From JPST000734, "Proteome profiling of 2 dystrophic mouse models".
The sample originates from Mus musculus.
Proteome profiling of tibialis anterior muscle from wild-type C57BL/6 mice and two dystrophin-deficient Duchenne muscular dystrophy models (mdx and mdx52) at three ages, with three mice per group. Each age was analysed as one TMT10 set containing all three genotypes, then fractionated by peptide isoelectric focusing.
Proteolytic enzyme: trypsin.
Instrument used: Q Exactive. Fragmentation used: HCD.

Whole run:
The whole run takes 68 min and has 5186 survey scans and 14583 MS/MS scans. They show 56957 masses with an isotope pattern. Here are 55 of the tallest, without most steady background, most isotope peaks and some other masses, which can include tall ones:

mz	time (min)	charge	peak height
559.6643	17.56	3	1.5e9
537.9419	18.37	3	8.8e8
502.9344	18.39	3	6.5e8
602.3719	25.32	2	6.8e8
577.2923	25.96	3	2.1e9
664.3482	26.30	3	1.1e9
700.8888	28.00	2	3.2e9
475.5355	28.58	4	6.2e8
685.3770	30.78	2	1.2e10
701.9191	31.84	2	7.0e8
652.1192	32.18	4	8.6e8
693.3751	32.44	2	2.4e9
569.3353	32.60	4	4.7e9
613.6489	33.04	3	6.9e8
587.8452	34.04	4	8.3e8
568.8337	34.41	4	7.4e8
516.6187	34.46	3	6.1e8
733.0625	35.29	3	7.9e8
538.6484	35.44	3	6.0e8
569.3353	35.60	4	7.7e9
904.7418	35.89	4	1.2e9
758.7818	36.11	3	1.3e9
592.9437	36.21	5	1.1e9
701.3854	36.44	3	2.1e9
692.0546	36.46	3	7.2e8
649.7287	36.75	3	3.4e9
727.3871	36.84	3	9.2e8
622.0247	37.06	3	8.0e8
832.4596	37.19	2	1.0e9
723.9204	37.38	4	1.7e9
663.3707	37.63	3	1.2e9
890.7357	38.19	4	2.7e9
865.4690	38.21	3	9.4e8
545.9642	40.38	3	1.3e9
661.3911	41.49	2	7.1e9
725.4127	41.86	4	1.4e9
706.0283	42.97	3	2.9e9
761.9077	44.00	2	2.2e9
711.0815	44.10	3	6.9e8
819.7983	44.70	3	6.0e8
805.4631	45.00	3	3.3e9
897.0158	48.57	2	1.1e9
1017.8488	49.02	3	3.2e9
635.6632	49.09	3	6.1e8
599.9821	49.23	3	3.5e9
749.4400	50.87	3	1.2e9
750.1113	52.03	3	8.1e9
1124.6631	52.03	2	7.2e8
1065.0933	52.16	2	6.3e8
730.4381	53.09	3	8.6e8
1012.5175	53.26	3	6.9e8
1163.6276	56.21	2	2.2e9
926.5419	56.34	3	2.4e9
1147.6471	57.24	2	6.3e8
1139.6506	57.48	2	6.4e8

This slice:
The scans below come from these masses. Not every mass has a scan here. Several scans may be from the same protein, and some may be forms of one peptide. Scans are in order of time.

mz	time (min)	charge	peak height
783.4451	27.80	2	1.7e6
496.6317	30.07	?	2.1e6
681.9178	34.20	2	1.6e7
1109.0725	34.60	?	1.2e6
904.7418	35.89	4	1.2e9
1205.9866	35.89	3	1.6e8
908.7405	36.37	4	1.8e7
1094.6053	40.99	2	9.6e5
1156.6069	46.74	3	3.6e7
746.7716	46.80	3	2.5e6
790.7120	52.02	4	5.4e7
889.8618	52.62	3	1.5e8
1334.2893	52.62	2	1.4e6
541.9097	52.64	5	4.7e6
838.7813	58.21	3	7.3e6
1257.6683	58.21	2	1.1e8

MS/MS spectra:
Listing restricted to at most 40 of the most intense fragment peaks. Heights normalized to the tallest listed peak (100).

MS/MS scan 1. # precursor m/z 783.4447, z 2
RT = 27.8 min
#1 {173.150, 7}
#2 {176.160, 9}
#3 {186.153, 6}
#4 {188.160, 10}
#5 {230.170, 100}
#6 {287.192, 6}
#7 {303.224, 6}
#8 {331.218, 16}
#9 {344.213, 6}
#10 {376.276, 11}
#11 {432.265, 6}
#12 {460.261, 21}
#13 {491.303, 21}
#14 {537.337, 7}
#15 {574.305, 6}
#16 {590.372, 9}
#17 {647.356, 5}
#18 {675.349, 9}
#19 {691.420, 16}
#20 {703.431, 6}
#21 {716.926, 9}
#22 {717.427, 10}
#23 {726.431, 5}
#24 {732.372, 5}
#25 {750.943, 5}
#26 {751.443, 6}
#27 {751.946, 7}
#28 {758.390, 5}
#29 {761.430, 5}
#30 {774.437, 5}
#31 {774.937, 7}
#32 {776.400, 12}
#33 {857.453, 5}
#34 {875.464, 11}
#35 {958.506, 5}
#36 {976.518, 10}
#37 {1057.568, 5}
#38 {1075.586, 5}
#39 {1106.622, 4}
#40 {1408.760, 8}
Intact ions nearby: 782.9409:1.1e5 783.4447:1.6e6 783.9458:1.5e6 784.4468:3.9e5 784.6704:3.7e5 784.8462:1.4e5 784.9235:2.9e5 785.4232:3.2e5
Interpreted peaks: {"cleaved tag": 230.170, "a1": 303.224, "b1": 331.218, "a2": 432.265, "b2": 460.261, "y2": 491.303, "b4": 574.305, "y3": 590.372, "a5": 647.356, "b5": 675.349, "y4": 691.420, "b10++": 716.926, "b10++ isotope": 717.427, "b6-H2O": 758.390, "prec-H2O++": 774.437, "prec-NH3++": 774.937, "b6": 776.400, "b7-H2O": 857.453, "b7": 875.464, "b8-H2O": 958.506, "b8": 976.518, "b9-H2O": 1057.568, "b9": 1075.586, "y9": 1106.622}
Top hit: [+229.1629]-TEGGTTVTVK[+229.1629]D
Probability: 99%
Protein: Myosin-1 (Myh1, Q5SX40)

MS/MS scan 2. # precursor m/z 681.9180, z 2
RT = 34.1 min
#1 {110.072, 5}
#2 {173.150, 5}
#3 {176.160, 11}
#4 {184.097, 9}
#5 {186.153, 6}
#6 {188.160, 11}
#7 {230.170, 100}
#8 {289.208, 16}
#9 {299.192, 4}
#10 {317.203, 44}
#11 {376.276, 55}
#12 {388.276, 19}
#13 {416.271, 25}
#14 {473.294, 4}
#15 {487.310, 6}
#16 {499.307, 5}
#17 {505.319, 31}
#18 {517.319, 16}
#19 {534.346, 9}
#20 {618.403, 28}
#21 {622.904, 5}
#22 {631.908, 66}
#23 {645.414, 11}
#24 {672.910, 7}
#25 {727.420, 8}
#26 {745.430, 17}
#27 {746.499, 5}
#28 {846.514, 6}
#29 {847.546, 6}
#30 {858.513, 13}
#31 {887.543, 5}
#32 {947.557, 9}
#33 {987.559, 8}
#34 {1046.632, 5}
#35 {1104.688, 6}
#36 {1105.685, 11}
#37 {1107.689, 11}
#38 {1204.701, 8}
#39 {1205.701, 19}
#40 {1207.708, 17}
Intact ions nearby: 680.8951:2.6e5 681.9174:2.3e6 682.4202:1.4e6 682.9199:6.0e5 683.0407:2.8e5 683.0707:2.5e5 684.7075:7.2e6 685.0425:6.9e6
Interpreted peaks: {"cleaved tag": 230.170, "a1": 289.208, "b1": 317.203, "y1": 376.276, "a2": 388.276, "b2": 416.271, "y2-H2O": 487.310, "b3-H2O": 499.307, "y2": 505.319, "b3": 517.319, "y3": 618.403, "prec-H2O++": 672.910, "b4-H2O": 727.420, "b4": 745.430, "y4": 846.514, "b5": 858.513, "y5": 947.557, "b6": 987.559, "y6": 1046.632}
Top hit: [+229.1629]-SVTK[+100.0160]LEK[+229.1629]
Probability: 90%
Protein: Tropomyosin alpha-1 chain (Tpm1, P58771)

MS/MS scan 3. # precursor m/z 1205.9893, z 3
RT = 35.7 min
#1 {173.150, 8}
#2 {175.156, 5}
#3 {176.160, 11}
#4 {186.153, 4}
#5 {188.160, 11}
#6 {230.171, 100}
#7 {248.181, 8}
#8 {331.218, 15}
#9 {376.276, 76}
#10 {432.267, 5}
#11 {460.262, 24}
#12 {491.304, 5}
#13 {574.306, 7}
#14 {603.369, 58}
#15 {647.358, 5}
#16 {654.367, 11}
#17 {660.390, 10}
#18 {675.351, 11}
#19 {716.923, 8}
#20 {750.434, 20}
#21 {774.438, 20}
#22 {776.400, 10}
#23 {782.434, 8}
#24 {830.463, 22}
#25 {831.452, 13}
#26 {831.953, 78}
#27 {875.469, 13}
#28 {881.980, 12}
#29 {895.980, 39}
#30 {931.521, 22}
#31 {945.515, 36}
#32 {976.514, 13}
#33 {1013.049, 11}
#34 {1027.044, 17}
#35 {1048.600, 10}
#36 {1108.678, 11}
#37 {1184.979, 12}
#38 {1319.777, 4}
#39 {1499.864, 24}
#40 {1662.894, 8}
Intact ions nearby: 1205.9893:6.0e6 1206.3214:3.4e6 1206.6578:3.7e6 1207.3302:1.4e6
Against scan 1, this peptide measures about 2050.07 Da heavier. Shared peaks include scan 1's b1, b2, b4, b5, b6, b7, b8 and b10++.
Interpreted peaks: {"cleaved tag": 230.171, "b1": 331.218, "y1": 376.276, "a2": 432.267, "b2": 460.262, "y2": 491.304, "b4": 574.306, "y6++": 603.369, "a5": 647.358, "y3": 654.367, "y7++": 660.390, "b5": 675.351, "b10++": 716.923, "y9-CH4SO++": 750.434, "b11++": 774.438, "b6": 776.400, "y9++": 782.434, "PPK[+229.1629]YD internal": 830.463, "b12++": 831.953, "b7": 875.469, "b13++": 895.980, "b14++": 945.515, "b8": 976.514, "b15++": 1027.044, "y5": 1108.678, "y7": 1319.777, "y9-CH4SO": 1499.864, "b12": 1662.894}
Top hit: [+229.1629]-TEGGTTVTVK[+229.1629]DDQVYPM[+15.9949]NPPK[+229.1629]YDK[+229.1629]
Probability: 99%
Protein: Myosin-1 (Myh1, Q5SX40)

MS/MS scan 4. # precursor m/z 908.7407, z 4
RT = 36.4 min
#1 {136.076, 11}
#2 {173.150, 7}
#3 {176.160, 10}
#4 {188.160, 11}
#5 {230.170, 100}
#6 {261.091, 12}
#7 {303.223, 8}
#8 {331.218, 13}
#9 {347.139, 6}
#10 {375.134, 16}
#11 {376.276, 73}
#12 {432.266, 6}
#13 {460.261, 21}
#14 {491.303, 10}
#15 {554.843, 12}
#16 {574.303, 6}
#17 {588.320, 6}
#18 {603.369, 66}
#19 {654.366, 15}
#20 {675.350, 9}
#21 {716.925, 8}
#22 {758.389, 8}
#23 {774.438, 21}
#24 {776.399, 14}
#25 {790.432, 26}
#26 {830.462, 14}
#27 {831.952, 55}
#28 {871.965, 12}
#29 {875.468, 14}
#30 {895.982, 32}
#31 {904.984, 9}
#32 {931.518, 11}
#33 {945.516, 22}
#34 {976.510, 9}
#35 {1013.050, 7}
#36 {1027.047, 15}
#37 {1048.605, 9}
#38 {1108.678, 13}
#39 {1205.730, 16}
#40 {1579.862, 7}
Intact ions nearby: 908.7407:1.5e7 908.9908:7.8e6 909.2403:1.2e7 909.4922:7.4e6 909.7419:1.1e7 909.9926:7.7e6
Against scan 3, the neutral mass is about 15.99 Da heavier. Recurring here: that scan's b13++, b14++, b15++, y1, y2, y3, y5 and y6++. Moved by the same mass, divided by the ion's charge: scan 3's y9++ to 790.432.
Interpreted peaks: {"immonium Y": 136.076, "cleaved tag": 230.170, "PM[+31.9898] internal": 261.091, "a1": 303.223, "b1": 331.218, "PM[+31.9898]N internal": 375.134, "y1": 376.276, "a2": 432.266, "b2": 460.261, "y2": 491.303, "y5++": 554.843, "b4": 574.303, "K[+229.1629]DD internal": 588.320, "y6++": 603.369, "y3": 654.366, "b5": 675.350, "b10++": 716.925, "b6-H2O": 758.389, "b11++": 774.438, "b6": 776.399, "y9++": 790.432, "PPK[+229.1629]YD internal": 830.462, "b12++": 831.952, "y10++": 871.965, "b7": 875.468, "b13++": 895.982, "b14++": 945.516, "b8": 976.510, "b15++": 1027.047, "y5": 1108.678, "y6": 1205.730, "y9": 1579.862}
Top hit: [+229.1629]-TEGGTTVTVK[+229.1629]DDQVYPM[+31.9898]NPPK[+229.1629]YDK[+229.1629]
Probability: 85%
Protein: Myosin-1 (Myh1, Q5SX40)

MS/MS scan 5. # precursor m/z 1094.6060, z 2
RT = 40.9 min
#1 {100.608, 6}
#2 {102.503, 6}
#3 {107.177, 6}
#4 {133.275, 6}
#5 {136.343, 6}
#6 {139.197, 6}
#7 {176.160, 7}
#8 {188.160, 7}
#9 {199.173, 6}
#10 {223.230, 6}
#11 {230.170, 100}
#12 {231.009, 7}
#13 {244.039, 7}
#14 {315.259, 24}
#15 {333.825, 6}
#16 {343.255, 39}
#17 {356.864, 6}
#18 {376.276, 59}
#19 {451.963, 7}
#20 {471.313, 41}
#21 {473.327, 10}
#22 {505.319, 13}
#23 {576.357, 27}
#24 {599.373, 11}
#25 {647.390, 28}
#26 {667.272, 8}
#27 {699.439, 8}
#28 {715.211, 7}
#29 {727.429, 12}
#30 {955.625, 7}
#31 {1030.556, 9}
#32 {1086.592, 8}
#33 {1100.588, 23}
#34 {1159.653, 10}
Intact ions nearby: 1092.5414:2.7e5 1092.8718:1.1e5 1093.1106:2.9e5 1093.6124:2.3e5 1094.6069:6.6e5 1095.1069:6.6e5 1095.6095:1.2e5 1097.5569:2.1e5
Interpreted peaks: {"cleaved tag": 230.170, "a1": 315.259, "b1": 343.255, "y1": 376.276, "b2": 471.313, "y2": 505.319, "y3": 576.357, "b3": 599.373, "y4": 647.390, "a4": 699.439, "b4": 727.429, "b8": 1100.588, "y9": 1159.653}
Top hit: [+229.1629]-LQQQSSQAAQELAAEK[+229.1629]
Probability: 99%
Protein: Early endosome antigen 1 (Eea1, Q8BL66)

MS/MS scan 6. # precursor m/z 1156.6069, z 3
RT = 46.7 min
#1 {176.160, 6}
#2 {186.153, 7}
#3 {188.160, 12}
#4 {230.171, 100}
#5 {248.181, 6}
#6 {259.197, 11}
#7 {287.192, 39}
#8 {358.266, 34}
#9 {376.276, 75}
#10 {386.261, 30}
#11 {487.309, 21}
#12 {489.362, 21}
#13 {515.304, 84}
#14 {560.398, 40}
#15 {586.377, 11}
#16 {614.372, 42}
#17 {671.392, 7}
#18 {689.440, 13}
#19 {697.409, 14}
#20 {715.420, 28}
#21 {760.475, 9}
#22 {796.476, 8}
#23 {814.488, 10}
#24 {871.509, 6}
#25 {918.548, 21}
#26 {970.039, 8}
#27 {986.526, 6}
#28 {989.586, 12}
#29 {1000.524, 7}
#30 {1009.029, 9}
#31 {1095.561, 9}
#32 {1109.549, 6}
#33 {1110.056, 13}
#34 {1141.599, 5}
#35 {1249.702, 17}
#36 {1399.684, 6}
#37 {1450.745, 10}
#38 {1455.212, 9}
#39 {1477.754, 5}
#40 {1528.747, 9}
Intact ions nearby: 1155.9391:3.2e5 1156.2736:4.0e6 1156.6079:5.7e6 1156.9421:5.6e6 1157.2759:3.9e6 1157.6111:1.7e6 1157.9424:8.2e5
Interpreted peaks: {"cleaved tag": 230.171, "a1": 259.197, "b1": 287.192, "a2": 358.266, "y1": 376.276, "b2": 386.261, "a3": 487.309, "y2": 489.362, "b3": 515.304, "y3": 560.398, "a4": 586.377, "b4": 614.372, "y4": 689.440, "b5-H2O": 697.409, "b5": 715.420, "y5": 760.475, "b6-H2O": 796.476, "b6": 814.488, "b7": 871.509, "y7": 918.548, "y8": 989.586, "b16++": 1110.056, "y10": 1249.702}
Top hit: [+229.1629]-GVEVTVGHEQEEGGK[+229.1629]WPYAGTAEAIK[+229.1629], carrying a potassium ion in place of a proton (+37.956 Da) at an undetermined site
Probability: 90%
Protein: Glutamine amidotransferase-like class 1 domain-containing protein 3, mitochondrial (Gatd3, Q9D172)

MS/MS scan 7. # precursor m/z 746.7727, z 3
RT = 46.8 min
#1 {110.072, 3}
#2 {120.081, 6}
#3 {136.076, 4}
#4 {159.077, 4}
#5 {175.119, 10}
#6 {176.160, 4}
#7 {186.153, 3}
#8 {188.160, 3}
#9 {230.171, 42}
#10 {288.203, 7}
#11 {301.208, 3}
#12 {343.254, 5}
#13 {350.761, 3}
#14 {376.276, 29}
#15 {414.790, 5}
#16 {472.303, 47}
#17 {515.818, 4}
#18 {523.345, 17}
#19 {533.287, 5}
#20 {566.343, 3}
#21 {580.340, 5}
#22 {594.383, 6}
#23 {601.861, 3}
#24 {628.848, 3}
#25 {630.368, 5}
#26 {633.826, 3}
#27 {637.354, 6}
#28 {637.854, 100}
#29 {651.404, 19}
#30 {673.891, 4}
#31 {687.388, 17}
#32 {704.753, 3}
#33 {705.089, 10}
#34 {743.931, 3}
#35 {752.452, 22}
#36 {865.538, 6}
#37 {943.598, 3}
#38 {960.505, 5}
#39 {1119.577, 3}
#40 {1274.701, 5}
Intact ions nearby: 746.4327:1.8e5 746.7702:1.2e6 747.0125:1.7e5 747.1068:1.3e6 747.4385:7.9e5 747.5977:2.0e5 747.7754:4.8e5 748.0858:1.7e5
Interpreted peaks: {"immonium F": 120.081, "TG internal": 159.077, "cleaved tag": 230.171, "b1": 343.254, "b2++": 350.761, "y1": 376.276, "b4++": 414.790, "b5++": 472.303, "b6++": 515.818, "y2": 523.345, "b7++": 580.340, "y3": 594.383, "b8-H2O++": 628.848, "b8++": 637.854, "y4": 651.404, "b9++": 687.388, "b10++": 743.931, "y5": 752.452, "y6": 865.538, "b5": 943.598, "b8": 1274.701}
Top hit: [+229.1629]-LK[+229.1629]GADSEDVITGAFK[+229.1629]
Probability: 75%

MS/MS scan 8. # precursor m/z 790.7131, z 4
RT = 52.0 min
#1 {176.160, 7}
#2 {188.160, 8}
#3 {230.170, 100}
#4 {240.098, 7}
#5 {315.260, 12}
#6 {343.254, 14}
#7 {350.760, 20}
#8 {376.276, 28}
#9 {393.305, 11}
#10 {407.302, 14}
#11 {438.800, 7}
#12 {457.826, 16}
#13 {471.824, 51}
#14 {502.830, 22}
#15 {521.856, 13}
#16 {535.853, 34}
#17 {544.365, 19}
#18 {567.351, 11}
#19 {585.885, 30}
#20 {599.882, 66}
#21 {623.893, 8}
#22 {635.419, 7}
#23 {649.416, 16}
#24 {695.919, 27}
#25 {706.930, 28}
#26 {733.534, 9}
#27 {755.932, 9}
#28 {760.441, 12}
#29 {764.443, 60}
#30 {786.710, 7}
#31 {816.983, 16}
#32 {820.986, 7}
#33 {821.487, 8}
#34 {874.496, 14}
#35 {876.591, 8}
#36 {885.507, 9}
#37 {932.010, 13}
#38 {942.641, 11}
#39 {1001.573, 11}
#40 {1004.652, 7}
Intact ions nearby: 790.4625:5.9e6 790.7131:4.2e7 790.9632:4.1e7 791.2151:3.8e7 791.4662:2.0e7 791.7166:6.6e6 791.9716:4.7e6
Interpreted peaks: {"cleaved tag": 230.170, "a1": 315.260, "b1": 343.254, "b2++": 350.760, "y1": 376.276, "b3++": 407.302, "y3++": 438.800, "b4++": 471.824, "y4++": 502.830, "b5++": 535.853, "y5++": 567.351, "b6++": 599.882, "y6++": 623.893, "b7++": 649.416, "y8++": 695.919, "b8++": 706.930, "y2": 733.534, "b9-NH3++": 755.932, "y9++": 760.441, "b9++": 764.443, "y10++": 816.983, "b10++": 820.986, "b10++ isotope": 821.487, "y11++": 874.496, "y3": 876.591, "b11++": 885.507, "y12++": 932.010, "b4": 942.641, "y4": 1004.652}
Top hit: [+229.1629]-IK[+229.1629]LEQQVDDLEGSLEQE[+14.0157]K[+229.1629]K[+229.1629]
Probability: 90%
Protein: Myosin-1 (Myh1, Q5SX40) (or a close relative)

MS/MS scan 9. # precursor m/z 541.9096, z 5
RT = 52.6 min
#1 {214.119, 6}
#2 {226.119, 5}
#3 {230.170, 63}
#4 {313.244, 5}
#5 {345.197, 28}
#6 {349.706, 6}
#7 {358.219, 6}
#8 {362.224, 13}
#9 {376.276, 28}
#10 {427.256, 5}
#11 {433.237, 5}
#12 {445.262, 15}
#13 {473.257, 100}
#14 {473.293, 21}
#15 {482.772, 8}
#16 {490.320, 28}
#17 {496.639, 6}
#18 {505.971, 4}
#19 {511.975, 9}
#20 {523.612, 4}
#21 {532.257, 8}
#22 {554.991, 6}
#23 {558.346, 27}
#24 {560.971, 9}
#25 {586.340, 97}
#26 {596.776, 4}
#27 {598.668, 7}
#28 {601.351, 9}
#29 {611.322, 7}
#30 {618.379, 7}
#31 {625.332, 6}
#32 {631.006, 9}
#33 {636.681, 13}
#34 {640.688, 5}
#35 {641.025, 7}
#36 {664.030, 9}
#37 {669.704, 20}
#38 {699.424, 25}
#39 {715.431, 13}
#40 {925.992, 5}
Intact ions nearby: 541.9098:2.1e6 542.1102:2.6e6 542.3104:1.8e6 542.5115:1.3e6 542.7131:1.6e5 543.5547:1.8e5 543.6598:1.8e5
Interpreted peaks: {"VN internal": 214.119, "PQ internal": 226.119, "cleaved tag": 230.170, "b1": 345.197, "y4-NH3++": 349.706, "y4++": 358.219, "y1": 376.276, "a2": 445.262, "b2": 473.257, "y2-NH3": 473.293, "y2": 490.320, "a3": 558.346, "y10+++": 560.971, "b3": 586.340, "y8-H2O++": 596.776, "y11+++": 598.668, "y3-NH3": 601.351, "y3": 618.379, "y12+++": 636.681, "y13+++": 669.704, "b4": 699.424, "y4": 715.431}
Top hit: [+229.1629]-DQLIVNLLK[+229.1629]EEQAPQNK[+229.1629] with a calcium ion in place of two protons (+37.947 Da); the site is not settled
Probability: 90%
Protein: L-lactate dehydrogenase A chain (Ldha, P06151)

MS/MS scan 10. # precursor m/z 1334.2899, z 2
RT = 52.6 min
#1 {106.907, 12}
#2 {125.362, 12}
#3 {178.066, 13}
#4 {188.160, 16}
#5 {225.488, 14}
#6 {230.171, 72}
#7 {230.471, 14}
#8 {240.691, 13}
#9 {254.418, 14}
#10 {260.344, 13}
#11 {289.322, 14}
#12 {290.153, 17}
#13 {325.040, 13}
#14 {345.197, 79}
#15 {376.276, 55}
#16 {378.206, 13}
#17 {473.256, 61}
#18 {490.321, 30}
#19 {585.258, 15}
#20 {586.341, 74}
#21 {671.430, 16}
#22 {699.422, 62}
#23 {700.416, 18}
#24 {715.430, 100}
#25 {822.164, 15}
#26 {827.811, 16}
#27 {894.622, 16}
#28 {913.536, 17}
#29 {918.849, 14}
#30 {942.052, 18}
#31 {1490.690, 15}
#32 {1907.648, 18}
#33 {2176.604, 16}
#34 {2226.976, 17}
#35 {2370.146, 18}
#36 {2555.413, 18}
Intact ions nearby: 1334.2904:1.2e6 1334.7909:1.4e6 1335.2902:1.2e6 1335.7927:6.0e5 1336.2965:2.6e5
Compared with scan 9, this peptide measures about 37.95 Da lighter. The peaks in common include that scan's b1, b2, b3, b4, y1, y2 and y4.
Interpreted peaks: {"cleaved tag": 230.171, "b1": 345.197, "y1": 376.276, "b2": 473.256, "y2": 490.321, "b3": 586.341, "a4": 671.430, "b4": 699.422, "y4": 715.430}
Top hit: [+229.1629]-DQLIVNLLK[+229.1629]EEQAPQNK[+229.1629]
Probability: 90%
Protein: L-lactate dehydrogenase A chain (Ldha, P06151)

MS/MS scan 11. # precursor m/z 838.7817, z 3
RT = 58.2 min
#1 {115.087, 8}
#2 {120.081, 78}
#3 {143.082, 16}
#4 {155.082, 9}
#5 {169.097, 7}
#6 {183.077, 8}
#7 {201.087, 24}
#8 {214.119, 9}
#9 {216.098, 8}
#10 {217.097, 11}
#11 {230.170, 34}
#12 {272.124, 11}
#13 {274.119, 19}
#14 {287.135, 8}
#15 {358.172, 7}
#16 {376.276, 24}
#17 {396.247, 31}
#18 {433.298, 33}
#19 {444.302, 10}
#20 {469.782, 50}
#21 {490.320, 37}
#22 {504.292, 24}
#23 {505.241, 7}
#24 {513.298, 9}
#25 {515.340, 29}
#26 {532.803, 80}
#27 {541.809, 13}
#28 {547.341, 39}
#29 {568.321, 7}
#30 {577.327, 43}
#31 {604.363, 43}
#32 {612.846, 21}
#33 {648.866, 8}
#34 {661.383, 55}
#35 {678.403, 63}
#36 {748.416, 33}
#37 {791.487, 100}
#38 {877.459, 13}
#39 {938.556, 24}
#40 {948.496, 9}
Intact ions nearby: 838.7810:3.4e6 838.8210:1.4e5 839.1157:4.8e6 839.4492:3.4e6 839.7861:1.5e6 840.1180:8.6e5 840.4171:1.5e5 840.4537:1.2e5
Interpreted peaks: {"AA-CO internal": 115.087, "immonium F": 120.081, "AA internal": 143.082, "AE-H2O internal": 183.077, "AE internal": 201.087, "AAA internal": 214.119, "SGA internal": 216.098, "cleaved tag": 230.170, "AAE internal": 272.124, "SGAA internal": 287.135, "y1": 376.276, "y2": 433.298, "b2": 444.302, "y3": 490.320, "b3": 515.340, "y4": 547.341, "y5": 604.363, "y6": 661.383, "b4": 678.403, "y7": 748.416, "b5": 791.487, "y8": 877.459, "b6": 938.556, "y9": 948.496}
Top hit: [+229.1629]-TLAYLFSGAAAAAEAESGGGGGK[+229.1629]
Probability: 99%
Protein: Myosin-1 (Myh1, Q5SX40)

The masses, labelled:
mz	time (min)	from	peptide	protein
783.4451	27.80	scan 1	[+229.1629]-TEGGTTVTVK[+229.1629]D	Myh1
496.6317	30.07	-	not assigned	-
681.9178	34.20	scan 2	[+229.1629]-SVTK[+100.0160]LEK[+229.1629]	Tpm1
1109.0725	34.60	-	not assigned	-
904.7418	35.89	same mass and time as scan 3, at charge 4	[+229.1629]-TEGGTTVTVK[+229.1629]DDQVYPM[+15.9949]NPPK[+229.1629]YDK[+229.1629]	Myh1
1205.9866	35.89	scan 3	[+229.1629]-TEGGTTVTVK[+229.1629]DDQVYPM[+15.9949]NPPK[+229.1629]YDK[+229.1629]	Myh1
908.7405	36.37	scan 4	[+229.1629]-TEGGTTVTVK[+229.1629]DDQVYPM[+31.9898]NPPK[+229.1629]YDK[+229.1629]	Myh1
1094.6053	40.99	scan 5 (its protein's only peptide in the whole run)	[+229.1629]-LQQQSSQAAQELAAEK[+229.1629]	Eea1 (rests on one peptide)
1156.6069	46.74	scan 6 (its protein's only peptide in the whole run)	[+229.1629]-GVEVTVGHEQEEGGK[+229.1629]WPYAGTAEAIK[+229.1629] with a potassium ion in place of a proton (+37.956 Da) (unlocalised)	Gatd3 (rests on one peptide)
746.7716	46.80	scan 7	[+229.1629]-LK[+229.1629]GADSEDVITGAFK[+229.1629] (uncertain)	-
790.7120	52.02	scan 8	[+229.1629]-IK[+229.1629]LEQQVDDLEGSLEQE[+14.0157]K[+229.1629]K[+229.1629]	Myh1 (or a close relative)
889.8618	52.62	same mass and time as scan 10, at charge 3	[+229.1629]-DQLIVNLLK[+229.1629]EEQAPQNK[+229.1629]	Ldha
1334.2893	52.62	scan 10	[+229.1629]-DQLIVNLLK[+229.1629]EEQAPQNK[+229.1629]	Ldha
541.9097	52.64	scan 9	[+229.1629]-DQLIVNLLK[+229.1629]EEQAPQNK[+229.1629] plus a calcium ion in place of two protons (+37.947 Da), site not determined	Ldha
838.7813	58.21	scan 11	[+229.1629]-TLAYLFSGAAAAAEAESGGGGGK[+229.1629]	Myh1
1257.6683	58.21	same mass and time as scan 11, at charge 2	[+229.1629]-TLAYLFSGAAAAAEAESGGGGGK[+229.1629]	Myh1

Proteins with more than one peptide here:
- Scans 1, 3, 4, 8 and 11: 4 peptides of Myosin-1 (Myh1, Q5SX40). These scans cover residues 64-87, 619-641 and 1032-1050 of its 1942 residues. 1 of the peptides could also come from a close relative.